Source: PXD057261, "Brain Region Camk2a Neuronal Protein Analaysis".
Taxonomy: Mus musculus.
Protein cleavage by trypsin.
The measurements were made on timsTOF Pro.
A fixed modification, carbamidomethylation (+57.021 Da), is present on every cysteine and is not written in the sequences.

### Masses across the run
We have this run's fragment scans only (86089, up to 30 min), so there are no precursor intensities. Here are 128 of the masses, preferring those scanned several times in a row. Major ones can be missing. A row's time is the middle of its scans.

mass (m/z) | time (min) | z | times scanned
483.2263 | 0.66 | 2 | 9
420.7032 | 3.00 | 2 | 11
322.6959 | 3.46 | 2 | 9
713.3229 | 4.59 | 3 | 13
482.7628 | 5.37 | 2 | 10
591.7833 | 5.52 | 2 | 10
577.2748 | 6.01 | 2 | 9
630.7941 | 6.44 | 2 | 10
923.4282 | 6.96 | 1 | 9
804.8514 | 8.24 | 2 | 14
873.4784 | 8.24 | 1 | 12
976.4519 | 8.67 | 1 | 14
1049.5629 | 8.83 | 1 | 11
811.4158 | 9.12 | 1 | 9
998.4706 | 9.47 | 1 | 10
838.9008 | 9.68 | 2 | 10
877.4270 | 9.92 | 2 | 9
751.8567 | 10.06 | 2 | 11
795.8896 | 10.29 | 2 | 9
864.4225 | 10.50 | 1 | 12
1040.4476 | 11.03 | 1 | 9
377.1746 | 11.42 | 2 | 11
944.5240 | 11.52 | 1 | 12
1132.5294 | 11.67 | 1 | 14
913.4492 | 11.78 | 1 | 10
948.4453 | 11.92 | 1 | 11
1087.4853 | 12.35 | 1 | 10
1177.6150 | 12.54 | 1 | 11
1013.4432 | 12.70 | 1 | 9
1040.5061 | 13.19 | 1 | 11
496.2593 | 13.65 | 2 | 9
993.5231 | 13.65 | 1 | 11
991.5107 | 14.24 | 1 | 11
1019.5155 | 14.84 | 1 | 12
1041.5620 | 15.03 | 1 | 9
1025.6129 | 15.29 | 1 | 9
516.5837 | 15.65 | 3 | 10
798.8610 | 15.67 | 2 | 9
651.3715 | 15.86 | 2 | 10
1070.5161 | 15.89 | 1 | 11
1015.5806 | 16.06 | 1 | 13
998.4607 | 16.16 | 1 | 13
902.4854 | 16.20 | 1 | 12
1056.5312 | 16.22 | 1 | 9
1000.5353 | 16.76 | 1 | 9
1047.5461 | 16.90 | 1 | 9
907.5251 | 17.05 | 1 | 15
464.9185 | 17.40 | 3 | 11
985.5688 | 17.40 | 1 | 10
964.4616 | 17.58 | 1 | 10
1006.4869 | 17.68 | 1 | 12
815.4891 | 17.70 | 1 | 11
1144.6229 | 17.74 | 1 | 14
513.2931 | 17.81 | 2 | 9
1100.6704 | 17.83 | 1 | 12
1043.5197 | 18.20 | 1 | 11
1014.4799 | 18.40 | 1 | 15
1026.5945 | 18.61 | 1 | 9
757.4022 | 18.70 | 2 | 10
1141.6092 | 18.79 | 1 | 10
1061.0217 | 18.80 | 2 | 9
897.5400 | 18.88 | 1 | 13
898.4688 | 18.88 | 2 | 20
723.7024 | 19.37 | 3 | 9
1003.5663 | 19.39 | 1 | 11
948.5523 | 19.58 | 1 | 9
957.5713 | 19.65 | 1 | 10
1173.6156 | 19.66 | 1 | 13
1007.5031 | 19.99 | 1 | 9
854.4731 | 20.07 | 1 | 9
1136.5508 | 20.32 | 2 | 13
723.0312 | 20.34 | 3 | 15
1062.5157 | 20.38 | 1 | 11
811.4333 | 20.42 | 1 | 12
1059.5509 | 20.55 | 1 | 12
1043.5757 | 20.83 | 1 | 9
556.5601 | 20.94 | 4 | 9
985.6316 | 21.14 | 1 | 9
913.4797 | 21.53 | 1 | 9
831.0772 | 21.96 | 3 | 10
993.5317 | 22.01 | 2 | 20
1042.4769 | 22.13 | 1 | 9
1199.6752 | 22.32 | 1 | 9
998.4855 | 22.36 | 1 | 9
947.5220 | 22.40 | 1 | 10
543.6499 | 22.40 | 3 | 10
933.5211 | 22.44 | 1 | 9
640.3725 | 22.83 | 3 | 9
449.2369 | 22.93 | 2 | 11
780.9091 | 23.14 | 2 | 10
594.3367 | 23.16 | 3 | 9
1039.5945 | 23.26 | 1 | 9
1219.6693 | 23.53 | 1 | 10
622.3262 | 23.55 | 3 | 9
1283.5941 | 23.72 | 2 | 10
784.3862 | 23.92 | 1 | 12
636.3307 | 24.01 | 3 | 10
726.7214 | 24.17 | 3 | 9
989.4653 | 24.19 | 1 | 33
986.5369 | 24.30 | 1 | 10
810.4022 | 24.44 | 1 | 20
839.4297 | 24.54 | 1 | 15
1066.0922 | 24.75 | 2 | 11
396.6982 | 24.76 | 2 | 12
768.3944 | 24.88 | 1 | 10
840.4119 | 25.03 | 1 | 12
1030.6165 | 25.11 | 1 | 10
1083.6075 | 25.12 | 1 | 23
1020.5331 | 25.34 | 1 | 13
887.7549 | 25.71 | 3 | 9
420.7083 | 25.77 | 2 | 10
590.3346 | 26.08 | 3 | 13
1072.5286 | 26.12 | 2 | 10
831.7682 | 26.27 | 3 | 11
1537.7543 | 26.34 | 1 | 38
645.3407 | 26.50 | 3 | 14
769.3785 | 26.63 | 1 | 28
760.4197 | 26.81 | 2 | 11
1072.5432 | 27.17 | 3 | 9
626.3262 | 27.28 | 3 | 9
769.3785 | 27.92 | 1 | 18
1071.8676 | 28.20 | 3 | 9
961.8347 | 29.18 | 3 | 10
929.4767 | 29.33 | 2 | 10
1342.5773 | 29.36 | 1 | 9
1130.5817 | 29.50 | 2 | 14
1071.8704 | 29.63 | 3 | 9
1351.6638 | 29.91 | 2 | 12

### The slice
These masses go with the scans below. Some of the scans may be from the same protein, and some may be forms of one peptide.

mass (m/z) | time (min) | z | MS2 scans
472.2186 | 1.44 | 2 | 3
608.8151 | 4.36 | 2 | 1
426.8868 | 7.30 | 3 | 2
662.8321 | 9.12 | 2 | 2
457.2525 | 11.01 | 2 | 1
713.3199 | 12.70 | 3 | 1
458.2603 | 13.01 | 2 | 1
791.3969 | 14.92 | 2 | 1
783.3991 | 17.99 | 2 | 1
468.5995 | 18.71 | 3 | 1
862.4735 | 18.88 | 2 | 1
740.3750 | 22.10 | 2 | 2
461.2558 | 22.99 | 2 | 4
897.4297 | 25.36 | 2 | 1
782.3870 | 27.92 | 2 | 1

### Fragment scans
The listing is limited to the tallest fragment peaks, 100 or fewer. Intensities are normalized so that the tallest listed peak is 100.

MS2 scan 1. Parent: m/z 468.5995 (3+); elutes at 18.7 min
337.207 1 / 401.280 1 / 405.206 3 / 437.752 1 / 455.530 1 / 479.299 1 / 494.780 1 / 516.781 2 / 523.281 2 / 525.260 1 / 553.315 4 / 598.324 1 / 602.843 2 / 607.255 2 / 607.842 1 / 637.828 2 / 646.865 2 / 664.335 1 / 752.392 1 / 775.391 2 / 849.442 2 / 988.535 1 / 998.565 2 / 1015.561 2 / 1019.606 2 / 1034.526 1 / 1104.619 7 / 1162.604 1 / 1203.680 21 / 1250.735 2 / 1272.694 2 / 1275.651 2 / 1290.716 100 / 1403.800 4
Interpretation: ISVVRPFSIETR
Match probability: 0.90
Lower-ranked matches: none
Source protein: Transforming acidic coiled-coil-containing protein 1 (Tacc1, Q6Y685)
Identified fragments: 1290.716 y(11)+, 1203.680 y(10)+, 1104.619 y(9)+, 1403.800 precursor+, 405.206 y(3)+, 849.442 y(7)+, 1272.694 y(11)-H2O+, 752.392 y(6)+

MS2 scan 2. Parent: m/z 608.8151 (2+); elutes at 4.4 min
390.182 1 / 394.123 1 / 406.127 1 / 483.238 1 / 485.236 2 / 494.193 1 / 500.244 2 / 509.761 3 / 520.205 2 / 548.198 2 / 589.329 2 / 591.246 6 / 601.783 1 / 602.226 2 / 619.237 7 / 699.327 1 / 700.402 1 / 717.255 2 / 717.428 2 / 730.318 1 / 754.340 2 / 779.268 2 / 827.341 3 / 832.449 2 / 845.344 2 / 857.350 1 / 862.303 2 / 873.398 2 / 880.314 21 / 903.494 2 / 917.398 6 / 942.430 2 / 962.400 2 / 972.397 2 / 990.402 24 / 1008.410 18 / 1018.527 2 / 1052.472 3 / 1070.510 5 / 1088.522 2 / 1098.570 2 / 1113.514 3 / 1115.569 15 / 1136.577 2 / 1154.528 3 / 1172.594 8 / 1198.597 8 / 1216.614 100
Interpretation: TPDADKANEKK
Match probability: 0.90
Lower-ranked matches: none
Source protein: Heat shock protein 105 kDa (Hsph1, Q61699)
Identified fragments: 1216.614 precursor+, 1115.569 y(10)+, 1070.510 b(10)+, 509.761 y(9)++, 1018.527 y(9)+, 903.494 y(8)+, 832.449 y(7)+, 589.329 y(5)+, 942.430 b(9)+, 717.428 y(6)+, 700.402 y(6)-NH3+, 699.327 b(7)+

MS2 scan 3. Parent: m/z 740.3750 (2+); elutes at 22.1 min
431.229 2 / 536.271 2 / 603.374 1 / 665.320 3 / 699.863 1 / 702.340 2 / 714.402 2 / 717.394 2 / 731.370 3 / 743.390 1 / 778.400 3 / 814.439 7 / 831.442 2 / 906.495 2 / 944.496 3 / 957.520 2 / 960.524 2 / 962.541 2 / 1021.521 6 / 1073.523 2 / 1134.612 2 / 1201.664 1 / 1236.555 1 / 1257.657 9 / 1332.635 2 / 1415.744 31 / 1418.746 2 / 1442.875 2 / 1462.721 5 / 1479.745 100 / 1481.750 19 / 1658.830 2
Interpretation: [Gln->pyro-Glu]-QAYIDKLEELM[Oxidation]K
Match probability: 0.90
Lower-ranked matches: none
Source protein: Heat shock protein 105 kDa (Hsph1, Q61699)
Identified fragments: 1479.745 precursor+, 1021.521 y(8)+, 778.400 y(6)+, 731.370 precursor-H2O++, 665.320 y(5)+, 906.495 y(7)+, 536.271 y(4)+, 1134.612 y(9)+, 957.520 y(8)-CH4SO+, 702.340 b(6)+, 1073.523 b(9)+, 714.402 y(6)-CH4SO+

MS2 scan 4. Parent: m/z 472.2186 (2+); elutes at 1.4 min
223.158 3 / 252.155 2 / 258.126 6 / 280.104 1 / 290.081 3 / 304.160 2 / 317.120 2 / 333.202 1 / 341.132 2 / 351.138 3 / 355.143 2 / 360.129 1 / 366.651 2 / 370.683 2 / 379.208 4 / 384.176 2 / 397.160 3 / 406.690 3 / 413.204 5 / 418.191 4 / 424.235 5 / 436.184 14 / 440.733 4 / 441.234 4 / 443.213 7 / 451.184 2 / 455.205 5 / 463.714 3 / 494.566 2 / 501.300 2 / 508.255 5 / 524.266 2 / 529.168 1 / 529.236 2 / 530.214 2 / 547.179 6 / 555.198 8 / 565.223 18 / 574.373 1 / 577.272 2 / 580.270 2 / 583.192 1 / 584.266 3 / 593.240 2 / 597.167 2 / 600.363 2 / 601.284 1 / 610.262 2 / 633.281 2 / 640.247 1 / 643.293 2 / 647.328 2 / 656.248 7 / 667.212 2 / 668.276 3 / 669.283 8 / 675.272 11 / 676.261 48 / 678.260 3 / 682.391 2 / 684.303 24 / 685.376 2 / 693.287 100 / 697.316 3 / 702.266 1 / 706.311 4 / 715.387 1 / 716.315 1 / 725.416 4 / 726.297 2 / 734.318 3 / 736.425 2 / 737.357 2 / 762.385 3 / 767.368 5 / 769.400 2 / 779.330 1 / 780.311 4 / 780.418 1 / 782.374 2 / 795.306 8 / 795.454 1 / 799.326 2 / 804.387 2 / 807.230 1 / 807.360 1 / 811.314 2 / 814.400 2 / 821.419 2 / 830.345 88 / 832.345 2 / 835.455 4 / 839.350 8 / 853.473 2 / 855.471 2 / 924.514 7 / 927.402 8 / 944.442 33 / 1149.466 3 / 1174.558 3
Interpretation: LHQECEK
Match probability: 0.99
Lower-ranked matches: none
Source protein: Heat shock protein 105 kDa (Hsph1, Q61699)
Identified fragments: 693.287 y(5)+, 830.345 y(6)+, 676.261 y(5)-NH3+, 565.223 y(4)+, 436.184 y(3)+, 675.272 y(5)-H2O+, 555.198 internal HQEC, 547.179 internal QECE, 508.255 b(4)+, 379.208 b(3)+, 223.158 a(2)+, 668.276 b(5)+, 290.081 internal EC

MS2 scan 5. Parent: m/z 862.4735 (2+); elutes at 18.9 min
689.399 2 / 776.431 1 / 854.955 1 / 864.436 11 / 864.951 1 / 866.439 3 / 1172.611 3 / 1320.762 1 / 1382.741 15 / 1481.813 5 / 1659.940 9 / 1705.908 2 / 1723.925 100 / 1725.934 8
Interpretation: IEVPLHSLM[Oxidation]AQTQLK
Match probability: 0.90
Lower-ranked matches: none
Source protein: Heat shock protein 105 kDa (Hsph1, Q61699)
Identified fragments: 1382.741 y(12)+, 1481.813 y(13)+, 1172.611 y(10)+, 689.399 b(6)+, 776.431 b(7)+

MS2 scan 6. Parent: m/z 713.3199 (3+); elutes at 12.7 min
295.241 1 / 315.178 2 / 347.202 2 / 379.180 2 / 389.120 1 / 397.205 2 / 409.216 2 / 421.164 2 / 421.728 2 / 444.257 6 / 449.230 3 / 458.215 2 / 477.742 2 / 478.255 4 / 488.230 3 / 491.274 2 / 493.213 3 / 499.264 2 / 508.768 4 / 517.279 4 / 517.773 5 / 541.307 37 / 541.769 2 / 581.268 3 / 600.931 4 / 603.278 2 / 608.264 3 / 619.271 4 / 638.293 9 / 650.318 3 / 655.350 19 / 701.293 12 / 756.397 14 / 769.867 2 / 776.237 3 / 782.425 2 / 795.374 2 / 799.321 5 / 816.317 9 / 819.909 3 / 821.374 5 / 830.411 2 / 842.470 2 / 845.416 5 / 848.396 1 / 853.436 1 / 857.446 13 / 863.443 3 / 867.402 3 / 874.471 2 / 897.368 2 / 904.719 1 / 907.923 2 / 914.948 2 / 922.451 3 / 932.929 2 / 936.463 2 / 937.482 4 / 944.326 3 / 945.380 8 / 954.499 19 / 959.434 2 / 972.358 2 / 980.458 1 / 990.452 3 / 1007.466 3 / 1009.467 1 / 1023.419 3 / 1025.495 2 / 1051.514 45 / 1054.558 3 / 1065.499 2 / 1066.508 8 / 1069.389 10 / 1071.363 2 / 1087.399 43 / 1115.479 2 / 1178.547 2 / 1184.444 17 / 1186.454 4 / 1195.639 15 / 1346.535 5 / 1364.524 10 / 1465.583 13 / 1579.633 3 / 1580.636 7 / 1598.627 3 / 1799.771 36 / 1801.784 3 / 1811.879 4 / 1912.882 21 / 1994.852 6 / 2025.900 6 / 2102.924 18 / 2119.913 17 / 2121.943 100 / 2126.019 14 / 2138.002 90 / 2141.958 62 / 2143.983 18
Interpretation: [Formyl]-WLHCMTDDPPTTNPPTAR
Match probability: 0.55
Lower-ranked matches: WLHCMT[Formyl]DDPPTTNPPTAR, 0.10
The doubt is over which residue is modified.
Source protein: NADH dehydrogenase [ubiquinone] 1 alpha subcomplex subunit 12 (Ndufa12, Q7TMF3), if the peptide is right
Identified fragments for the leading candidate: 1087.399 b(8)+, 541.307 y(5)+, 954.499 y(9)+, 655.350 y(6)+, 1184.444 b(9)+, 756.397 y(7)+, 857.446 y(8)+, 1465.583 b(12)-H2O+, 1364.524 b(11)-H2O+, 1069.389 b(8)-H2O+, 444.257 y(4)+, 799.321 b(13)++, 1579.633 b(13)-H2O+, 972.358 b(7)+, 397.205 internal PPTT, 347.202 y(3)+

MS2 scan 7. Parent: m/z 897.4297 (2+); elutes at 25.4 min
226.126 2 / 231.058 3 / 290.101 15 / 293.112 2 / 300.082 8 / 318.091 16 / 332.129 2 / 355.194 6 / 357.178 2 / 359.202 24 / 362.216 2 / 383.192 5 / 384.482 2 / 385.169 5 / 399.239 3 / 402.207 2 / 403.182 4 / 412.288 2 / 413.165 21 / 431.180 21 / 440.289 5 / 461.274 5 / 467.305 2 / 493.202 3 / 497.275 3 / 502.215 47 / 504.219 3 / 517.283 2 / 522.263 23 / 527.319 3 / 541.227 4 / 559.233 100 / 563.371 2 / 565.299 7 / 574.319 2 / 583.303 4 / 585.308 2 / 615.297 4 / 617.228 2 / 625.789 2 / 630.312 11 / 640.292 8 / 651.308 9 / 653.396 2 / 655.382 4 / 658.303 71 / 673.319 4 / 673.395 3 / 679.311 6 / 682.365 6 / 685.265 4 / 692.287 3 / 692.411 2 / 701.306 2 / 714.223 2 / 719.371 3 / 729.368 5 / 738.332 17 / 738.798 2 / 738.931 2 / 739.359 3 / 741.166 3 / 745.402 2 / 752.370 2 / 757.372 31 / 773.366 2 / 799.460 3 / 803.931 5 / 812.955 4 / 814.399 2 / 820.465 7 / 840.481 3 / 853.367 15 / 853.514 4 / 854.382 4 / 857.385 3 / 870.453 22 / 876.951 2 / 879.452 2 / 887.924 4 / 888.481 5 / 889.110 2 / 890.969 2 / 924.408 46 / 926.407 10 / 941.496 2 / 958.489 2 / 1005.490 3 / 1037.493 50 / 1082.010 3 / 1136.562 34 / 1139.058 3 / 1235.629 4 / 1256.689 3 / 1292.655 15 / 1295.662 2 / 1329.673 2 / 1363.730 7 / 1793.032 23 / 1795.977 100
Interpretation: [Formyl]-SDSLAGVVIADSEYPSR
Match probability: 0.90
Lower-ranked matches: none
Source protein: Synaptobrevin homolog YKT6 (Ykt6, Q9CQW1)
Identified fragments: 559.233 b(6)+, 658.303 b(7)+, 1037.493 y(9)+, 502.215 b(5)+, 924.408 y(8)+, 1136.562 y(10)+, 757.372 b(8)+, 359.202 y(3)+, 522.263 y(4)+, 870.453 b(9)+, 413.165 b(4)-H2O+, 431.180 b(4)+, 738.332 y(6)+, 318.091 b(3)+, 853.367 y(7)+, 290.101 a(3)+, 1292.655 y(12)+, 630.312 a(7)+, 651.308 y(5)+, 640.292 b(7)-H2O+, 300.082 b(3)-H2O+, 403.182 a(4)+, 541.227 b(6)-H2O+, 1235.629 y(11)+, 231.058 b(2)+, 739.359 b(8)-H2O+, 293.112 internal EY, 941.496 b(10)+

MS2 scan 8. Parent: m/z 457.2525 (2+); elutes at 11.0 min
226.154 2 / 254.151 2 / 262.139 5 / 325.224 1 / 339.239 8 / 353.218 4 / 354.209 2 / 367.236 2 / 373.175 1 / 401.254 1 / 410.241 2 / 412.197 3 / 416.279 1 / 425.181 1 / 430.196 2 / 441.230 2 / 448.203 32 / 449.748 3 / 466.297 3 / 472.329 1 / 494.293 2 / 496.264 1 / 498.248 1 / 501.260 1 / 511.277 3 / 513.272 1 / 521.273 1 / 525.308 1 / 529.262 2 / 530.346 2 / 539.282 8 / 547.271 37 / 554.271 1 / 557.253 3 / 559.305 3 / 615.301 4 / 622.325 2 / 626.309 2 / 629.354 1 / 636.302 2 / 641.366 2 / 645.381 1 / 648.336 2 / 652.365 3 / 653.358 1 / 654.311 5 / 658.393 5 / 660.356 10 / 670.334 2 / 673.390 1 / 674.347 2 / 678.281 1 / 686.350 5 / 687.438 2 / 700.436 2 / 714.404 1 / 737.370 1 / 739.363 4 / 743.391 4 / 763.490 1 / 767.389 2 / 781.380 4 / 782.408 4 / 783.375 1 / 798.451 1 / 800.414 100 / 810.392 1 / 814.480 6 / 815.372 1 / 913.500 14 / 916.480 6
Interpretation: IGT[Dehydrated]LVGEDK
Match probability: 0.90
Lower-ranked matches: none
Source protein: NADH dehydrogenase [ubiquinone] 1 alpha subcomplex subunit 12 (Ndufa12, Q7TMF3)
Identified fragments: 800.414 y(8)+, 547.271 y(5)+, 448.203 y(4)+, 913.500 precursor+, 660.356 y(6)+, 339.239 a(4)+, 262.139 y(2)+, 743.391 y(7)+, 782.408 y(8)-H2O+, 353.218 internal GT[Dehydrated]LV, 652.365 b(7)+, 466.297 b(5)+, 430.196 y(4)-H2O+, 254.151 b(3)+, 226.154 a(3)+, 529.262 y(5)-H2O+, 767.389 b(8)+, 367.236 b(4)+, 373.175 y(3)-H2O+

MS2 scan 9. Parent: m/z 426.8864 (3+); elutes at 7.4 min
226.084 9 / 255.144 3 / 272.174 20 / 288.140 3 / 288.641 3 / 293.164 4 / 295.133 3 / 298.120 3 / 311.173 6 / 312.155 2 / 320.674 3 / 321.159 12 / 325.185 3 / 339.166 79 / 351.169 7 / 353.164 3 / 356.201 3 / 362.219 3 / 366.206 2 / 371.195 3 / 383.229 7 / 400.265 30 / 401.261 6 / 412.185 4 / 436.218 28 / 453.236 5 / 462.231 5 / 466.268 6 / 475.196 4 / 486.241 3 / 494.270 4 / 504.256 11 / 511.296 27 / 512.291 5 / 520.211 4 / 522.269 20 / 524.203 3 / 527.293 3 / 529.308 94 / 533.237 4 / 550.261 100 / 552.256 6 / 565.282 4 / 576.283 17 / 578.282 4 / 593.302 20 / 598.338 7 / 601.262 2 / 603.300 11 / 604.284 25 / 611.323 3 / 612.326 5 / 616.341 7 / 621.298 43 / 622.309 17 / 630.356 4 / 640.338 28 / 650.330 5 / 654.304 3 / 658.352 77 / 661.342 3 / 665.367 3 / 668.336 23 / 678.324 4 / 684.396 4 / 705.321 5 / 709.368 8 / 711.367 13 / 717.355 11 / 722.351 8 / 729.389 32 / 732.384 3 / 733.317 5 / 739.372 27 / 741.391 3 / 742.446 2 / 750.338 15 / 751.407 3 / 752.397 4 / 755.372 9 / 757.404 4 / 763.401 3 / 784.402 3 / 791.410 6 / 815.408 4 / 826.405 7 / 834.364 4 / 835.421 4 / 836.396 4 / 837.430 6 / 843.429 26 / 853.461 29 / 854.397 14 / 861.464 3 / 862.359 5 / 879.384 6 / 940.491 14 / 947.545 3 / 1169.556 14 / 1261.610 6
Interpretation: QD[Dehydrated]LPNAEEKPR
Match probability: 0.85
Lower-ranked matches: none
Source protein: Heat shock protein 105 kDa (Hsph1, Q61699)
Identified fragments: 550.261 b(5)+, 529.308 y(4)+, 339.166 b(3)+, 658.352 y(5)+, 621.298 b(6)+, 729.389 y(6)+, 400.265 y(3)+, 640.338 y(5)-H2O+, 436.218 b(4)+, 511.296 y(4)-H2O+, 843.429 y(7)+, 272.174 y(2)+, 593.302 a(6)+, 522.269 a(5)+, 750.338 b(7)+, 940.491 y(8)+, 321.159 b(3)-H2O+, 226.084 b(2)+, 722.351 a(7)+, 826.405 y(7)-NH3+, 311.173 a(3)+, 879.384 b(8)+, 733.317 b(7)-NH3+, 862.359 b(8)-NH3+, 462.231 y(8)-NH3++, 533.237 b(5)-NH3+, 412.185 internal PNAE, 320.674 y(5)-H2O++, 255.144 y(2)-NH3+, 325.185 internal LPN, 527.293 y(9)++

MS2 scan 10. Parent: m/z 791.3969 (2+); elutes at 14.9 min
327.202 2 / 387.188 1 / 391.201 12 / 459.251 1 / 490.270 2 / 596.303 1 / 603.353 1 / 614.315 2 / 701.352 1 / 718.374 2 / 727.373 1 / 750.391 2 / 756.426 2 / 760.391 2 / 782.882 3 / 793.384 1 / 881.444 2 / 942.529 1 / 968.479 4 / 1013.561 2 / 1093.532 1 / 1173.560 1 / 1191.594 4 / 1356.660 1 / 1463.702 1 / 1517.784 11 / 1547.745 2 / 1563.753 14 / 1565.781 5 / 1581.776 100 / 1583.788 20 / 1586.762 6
Interpretation: EKENLSYDLVPM[Oxidation]K
Match probability: 0.99
Lower-ranked matches: none
Source protein: Heat shock protein 105 kDa (Hsph1, Q61699)
Identified fragments: 1581.776 precursor+, 391.201 y(3)+, 1191.594 b(10)+, 968.479 y(8)+, 782.882 precursor-NH3++, 614.315 b(5)+, 490.270 y(4)+, 718.374 y(6)+, 327.202 y(3)-CH4SO+, 881.444 y(7)+, 701.352 b(6)+, 387.188 b(3)+, 603.353 y(5)+, 596.303 b(10)++

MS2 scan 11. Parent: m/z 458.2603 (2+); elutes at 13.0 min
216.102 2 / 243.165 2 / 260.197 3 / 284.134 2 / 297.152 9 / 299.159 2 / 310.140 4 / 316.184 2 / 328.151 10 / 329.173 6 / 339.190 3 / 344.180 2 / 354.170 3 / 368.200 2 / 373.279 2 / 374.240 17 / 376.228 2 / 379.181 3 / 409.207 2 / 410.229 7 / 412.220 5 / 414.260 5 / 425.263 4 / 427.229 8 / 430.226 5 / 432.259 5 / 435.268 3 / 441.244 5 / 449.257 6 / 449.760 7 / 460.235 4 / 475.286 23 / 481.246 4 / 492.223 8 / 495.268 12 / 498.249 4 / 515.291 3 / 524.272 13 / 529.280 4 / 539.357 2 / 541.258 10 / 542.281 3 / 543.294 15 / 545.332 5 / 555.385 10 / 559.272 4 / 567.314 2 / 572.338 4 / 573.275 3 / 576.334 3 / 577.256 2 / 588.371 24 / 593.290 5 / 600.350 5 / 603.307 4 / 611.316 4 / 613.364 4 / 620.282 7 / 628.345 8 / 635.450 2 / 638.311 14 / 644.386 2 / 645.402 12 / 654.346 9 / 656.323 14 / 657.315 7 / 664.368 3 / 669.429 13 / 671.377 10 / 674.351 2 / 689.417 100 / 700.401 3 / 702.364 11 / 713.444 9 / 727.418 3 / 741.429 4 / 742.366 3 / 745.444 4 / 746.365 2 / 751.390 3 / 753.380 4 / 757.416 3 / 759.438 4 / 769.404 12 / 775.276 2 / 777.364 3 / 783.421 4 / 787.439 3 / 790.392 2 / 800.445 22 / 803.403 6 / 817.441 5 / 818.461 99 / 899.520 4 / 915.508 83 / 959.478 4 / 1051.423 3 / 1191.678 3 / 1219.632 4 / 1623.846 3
Interpretation: PETLTNLK
Match probability: 0.99
Lower-ranked matches: none
Source protein: Very-long-chain (3R)-3-hydroxyacyl-CoA dehydratase 3 (Hacd3, Q8K2C9)
Identified fragments: 689.417 y(6)+, 818.461 y(7)+, 915.508 precursor+, 588.371 y(5)+, 475.286 y(4)+, 800.445 y(7)-H2O+, 374.240 y(3)+, 638.311 b(6)-H2O+, 656.323 b(6)+, 524.272 b(5)-H2O+, 769.404 b(7)+, 328.151 b(3)+, 449.257 precursor-H2O++, 430.226 internal TLTN, 310.140 b(3)-H2O+, 260.197 y(2)+, 751.390 b(7)-H2O+, 542.281 b(5)+, 344.180 internal ETL, 316.184 internal TLT

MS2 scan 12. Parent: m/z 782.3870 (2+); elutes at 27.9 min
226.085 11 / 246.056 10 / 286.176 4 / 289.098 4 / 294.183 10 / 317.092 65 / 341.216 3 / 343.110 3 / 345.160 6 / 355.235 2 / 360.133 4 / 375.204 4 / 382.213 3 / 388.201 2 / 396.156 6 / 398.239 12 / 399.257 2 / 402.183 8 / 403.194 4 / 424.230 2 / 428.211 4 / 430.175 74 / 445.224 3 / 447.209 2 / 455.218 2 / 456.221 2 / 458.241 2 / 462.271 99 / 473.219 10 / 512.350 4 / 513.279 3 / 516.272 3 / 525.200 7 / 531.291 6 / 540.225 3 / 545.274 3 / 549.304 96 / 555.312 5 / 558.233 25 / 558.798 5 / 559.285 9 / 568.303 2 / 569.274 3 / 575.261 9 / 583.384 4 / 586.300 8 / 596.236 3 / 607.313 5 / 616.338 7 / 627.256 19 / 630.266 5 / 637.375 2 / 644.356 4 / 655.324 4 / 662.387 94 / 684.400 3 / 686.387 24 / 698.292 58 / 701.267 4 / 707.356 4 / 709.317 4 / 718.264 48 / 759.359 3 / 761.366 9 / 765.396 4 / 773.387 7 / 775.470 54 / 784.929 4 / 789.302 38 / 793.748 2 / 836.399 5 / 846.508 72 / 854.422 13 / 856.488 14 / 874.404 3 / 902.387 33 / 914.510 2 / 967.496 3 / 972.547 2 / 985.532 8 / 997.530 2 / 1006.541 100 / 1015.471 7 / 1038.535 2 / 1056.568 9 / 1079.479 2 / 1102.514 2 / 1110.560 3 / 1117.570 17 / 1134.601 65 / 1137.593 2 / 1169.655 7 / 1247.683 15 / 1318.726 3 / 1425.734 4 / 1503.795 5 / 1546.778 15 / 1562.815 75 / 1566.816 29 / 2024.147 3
Interpretation: [Formyl]-GCALQCAILSPAFK
Match probability: 0.90
Lower-ranked matches: none
Source protein: Heat shock protein 105 kDa (Hsph1, Q61699) (or a close relative)
Identified fragments: 1006.541 y(9)+, 462.271 y(4)+, 549.304 y(5)+, 662.387 y(6)+, 430.175 b(4)+, 846.508 y(8)+, 317.092 b(3)+, 1134.601 y(10)+, 775.470 y(7)+, 718.264 b(6)+, 789.302 b(7)+, 902.387 b(8)+, 558.233 b(5)+, 1117.570 y(10)-NH3+, 1247.683 y(11)+, 246.056 b(2)+, 294.183 y(2)+, 473.219 internal CALQ, 559.285 y(10)-NH3++, 402.183 a(4)+, 1015.471 b(9)+, 773.387 precursor-H2O++, 531.291 y(5)-H2O+, 345.160 internal CAL, 558.798 y(10)-H2O++, 289.098 a(3)+, 360.133 internal QCA, 540.225 b(5)-H2O+, 1318.726 y(12)+, 458.241 internal CAIL, 1102.514 b(10)+

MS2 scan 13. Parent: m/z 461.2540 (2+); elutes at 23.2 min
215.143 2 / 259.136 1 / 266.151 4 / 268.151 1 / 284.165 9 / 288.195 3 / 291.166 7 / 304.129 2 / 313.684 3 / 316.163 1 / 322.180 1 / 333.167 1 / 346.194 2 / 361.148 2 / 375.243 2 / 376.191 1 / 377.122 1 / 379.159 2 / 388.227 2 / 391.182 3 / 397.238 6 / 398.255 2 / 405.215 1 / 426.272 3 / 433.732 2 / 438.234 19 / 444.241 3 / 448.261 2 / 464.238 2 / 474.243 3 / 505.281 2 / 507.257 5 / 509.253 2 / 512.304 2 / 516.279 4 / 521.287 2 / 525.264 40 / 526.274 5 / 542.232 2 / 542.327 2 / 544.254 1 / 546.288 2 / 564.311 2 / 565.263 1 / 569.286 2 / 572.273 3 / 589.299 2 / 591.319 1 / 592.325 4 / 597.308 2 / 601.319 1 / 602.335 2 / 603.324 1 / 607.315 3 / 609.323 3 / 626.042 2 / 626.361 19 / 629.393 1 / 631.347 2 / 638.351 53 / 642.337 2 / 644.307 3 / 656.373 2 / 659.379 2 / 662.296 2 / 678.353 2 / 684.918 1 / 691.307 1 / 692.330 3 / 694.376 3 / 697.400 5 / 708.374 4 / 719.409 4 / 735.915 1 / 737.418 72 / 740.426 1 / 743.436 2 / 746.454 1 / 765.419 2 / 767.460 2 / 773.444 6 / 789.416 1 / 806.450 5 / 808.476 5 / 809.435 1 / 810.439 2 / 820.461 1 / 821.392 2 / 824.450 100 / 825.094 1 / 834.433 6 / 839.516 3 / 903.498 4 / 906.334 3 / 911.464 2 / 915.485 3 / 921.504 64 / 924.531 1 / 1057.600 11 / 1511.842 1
Interpretation: PSVISFGSK
Match probability: 0.99
Lower-ranked matches: none
Source protein: Heat shock protein 105 kDa (Hsph1, Q61699)
Identified fragments: 824.450 y(8)+, 737.418 y(7)+, 921.504 precursor+, 638.351 y(6)+, 525.264 y(5)+, 438.234 y(4)+, 291.166 y(3)+, 507.257 y(5)-H2O+, 719.409 y(7)-H2O+, 266.151 b(3)-H2O+, 379.159 internal SFGS, 631.347 b(6)+, 405.215 internal ISFG

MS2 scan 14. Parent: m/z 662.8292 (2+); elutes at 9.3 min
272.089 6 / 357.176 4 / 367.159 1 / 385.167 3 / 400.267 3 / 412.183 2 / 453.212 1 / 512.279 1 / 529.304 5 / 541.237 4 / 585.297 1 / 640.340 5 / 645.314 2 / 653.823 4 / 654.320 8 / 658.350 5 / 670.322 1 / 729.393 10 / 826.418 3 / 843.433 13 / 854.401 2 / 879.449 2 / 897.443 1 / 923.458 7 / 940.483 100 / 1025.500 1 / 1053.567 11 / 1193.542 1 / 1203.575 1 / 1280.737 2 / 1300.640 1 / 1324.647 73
Against scan 9, the neutral mass is about 46.01 Da heavier. Recurring here: scan 9's y(3)+, y(4)+, y(5)+, y(6)+, y(7)+ and y(8)+. Moved by the same mass: that scan's b(2)+ to 272.089, b(3)+ to 385.167.
Interpretation: [Formyl]-QDLPNAEEKPR
Match probability: 0.85
Lower-ranked matches: none
Source protein: Heat shock protein 105 kDa (Hsph1, Q61699)
Identified fragments: 940.483 y(8)+, 1324.647 precursor+, 843.433 y(7)+, 1053.567 y(9)+, 729.393 y(6)+, 654.320 precursor-NH3++, 923.458 y(8)-NH3+, 272.089 b(2)+, 529.304 y(4)+, 658.350 y(5)+, 640.340 y(5)-H2O+, 653.823 precursor-H2O++, 357.176 a(3)+, 385.167 b(3)+, 826.418 y(7)-NH3+, 400.267 y(3)+, 412.183 internal PNAE, 367.159 b(3)-H2O+, 512.279 y(4)-NH3+

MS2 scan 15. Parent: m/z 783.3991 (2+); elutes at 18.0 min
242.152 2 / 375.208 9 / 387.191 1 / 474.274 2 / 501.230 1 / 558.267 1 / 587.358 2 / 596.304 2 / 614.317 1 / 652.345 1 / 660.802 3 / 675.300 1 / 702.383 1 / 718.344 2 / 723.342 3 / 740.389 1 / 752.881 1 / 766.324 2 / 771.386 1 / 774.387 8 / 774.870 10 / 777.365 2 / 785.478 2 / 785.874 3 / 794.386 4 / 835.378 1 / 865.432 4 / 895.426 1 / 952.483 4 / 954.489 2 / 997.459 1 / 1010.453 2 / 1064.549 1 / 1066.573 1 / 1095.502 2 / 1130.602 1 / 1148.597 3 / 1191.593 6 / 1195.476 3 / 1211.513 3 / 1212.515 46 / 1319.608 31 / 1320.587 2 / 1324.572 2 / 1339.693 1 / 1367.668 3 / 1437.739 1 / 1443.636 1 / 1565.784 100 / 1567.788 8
Compared with scan 10, the neutral mass is about 16.00 Da lighter. Shared peaks include scan 10's b(3)+, b(5)+, b(10)+ and b(10)++. Shifted by that mass: that scan's y(3)+ to 375.208, y(4)+ to 474.274, y(5)+ to 587.358, y(6)+ to 702.383, y(8)+ to 952.483.
Interpretation: EKENLSYDLVPMK
Match probability: 0.99
Lower-ranked matches: none
Source protein: Heat shock protein 105 kDa (Hsph1, Q61699)
Identified fragments: 1565.784 precursor+, 774.870 precursor-NH3++, 375.208 y(3)+, 774.387 precursor-H2O++, 1191.593 b(10)+, 952.483 y(8)+, 474.274 y(4)+, 596.304 b(10)++, 587.358 y(5)+, 702.383 y(6)+, 501.230 b(4)+, 387.191 b(3)+, 614.317 b(5)+

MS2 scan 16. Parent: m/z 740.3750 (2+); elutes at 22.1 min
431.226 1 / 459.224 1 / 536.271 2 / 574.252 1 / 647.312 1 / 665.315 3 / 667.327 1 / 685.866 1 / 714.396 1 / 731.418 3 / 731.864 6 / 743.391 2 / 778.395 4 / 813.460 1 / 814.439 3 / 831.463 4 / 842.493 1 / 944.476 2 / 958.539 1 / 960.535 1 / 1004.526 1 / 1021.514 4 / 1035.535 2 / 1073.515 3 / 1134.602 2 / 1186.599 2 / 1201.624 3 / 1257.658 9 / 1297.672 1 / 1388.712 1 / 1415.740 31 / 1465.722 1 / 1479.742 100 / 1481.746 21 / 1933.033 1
The same precursor as scan 3 and at about the same time. Recurring here: scan 3's b(9)+, y(4)+, y(5)+, y(6)+, y(8)+ and y(9)+.
Interpretation: [Gln->pyro-Glu]-QAYIDKLEELM[Oxidation]K
Match probability: 0.99
Lower-ranked matches: none
Source protein: Heat shock protein 105 kDa (Hsph1, Q61699)
Identified fragments: 1479.742 precursor+, 731.864 precursor-NH3++, 778.395 y(6)+, 1021.514 y(8)+, 665.315 y(5)+, 1073.515 b(9)+, 536.271 y(4)+, 944.476 b(8)+, 1134.602 y(9)+, 1186.599 b(10)+, 647.312 y(5)-H2O+, 574.252 b(5)+, 459.224 b(4)+, 1297.672 y(10)+, 431.226 a(4)+, 842.493 y(7)-CH4SO+, 667.327 b(11)++

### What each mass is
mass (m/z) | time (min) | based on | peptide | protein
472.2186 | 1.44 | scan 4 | LHQECEK | Hsph1
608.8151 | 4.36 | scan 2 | TPDADKANEKK | Hsph1
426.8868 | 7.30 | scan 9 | QD[Dehydrated]LPNAEEKPR | Hsph1
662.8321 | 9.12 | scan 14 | [Formyl]-QDLPNAEEKPR | Hsph1
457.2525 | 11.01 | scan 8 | IGT[Dehydrated]LVGEDK | Ndufa12
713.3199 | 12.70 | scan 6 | [Formyl]-WLHCMTDDPPTTNPPTAR (uncertain) | Ndufa12, if the peptide is right
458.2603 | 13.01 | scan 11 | PETLTNLK | Hacd3
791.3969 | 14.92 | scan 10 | EKENLSYDLVPM[Oxidation]K | Hsph1
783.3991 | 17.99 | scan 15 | EKENLSYDLVPMK | Hsph1
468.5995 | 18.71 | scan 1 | ISVVRPFSIETR | Tacc1
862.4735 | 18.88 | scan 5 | IEVPLHSLM[Oxidation]AQTQLK | Hsph1
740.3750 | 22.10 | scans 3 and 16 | [Gln->pyro-Glu]-QAYIDKLEELM[Oxidation]K | Hsph1
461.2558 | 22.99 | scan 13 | PSVISFGSK | Hsph1
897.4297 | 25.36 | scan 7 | [Formyl]-SDSLAGVVIADSEYPSR | Ykt6
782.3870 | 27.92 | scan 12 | [Formyl]-GCALQCAILSPAFK | Hsph1 (or a close relative)

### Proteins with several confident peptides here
- Scans 2, 3, 4, 5, 9, 10, 12, 13, 14, 15 and 16: 8 peptides of Heat shock protein 105 kDa (Hsph1, Q61699). These scans cover residues 36-44, 83-95, 186-196, 266-272, 317-331, 375-388, 568-578 and 687-698 of its 858 residues. 1 of the peptides could also come from a close relative.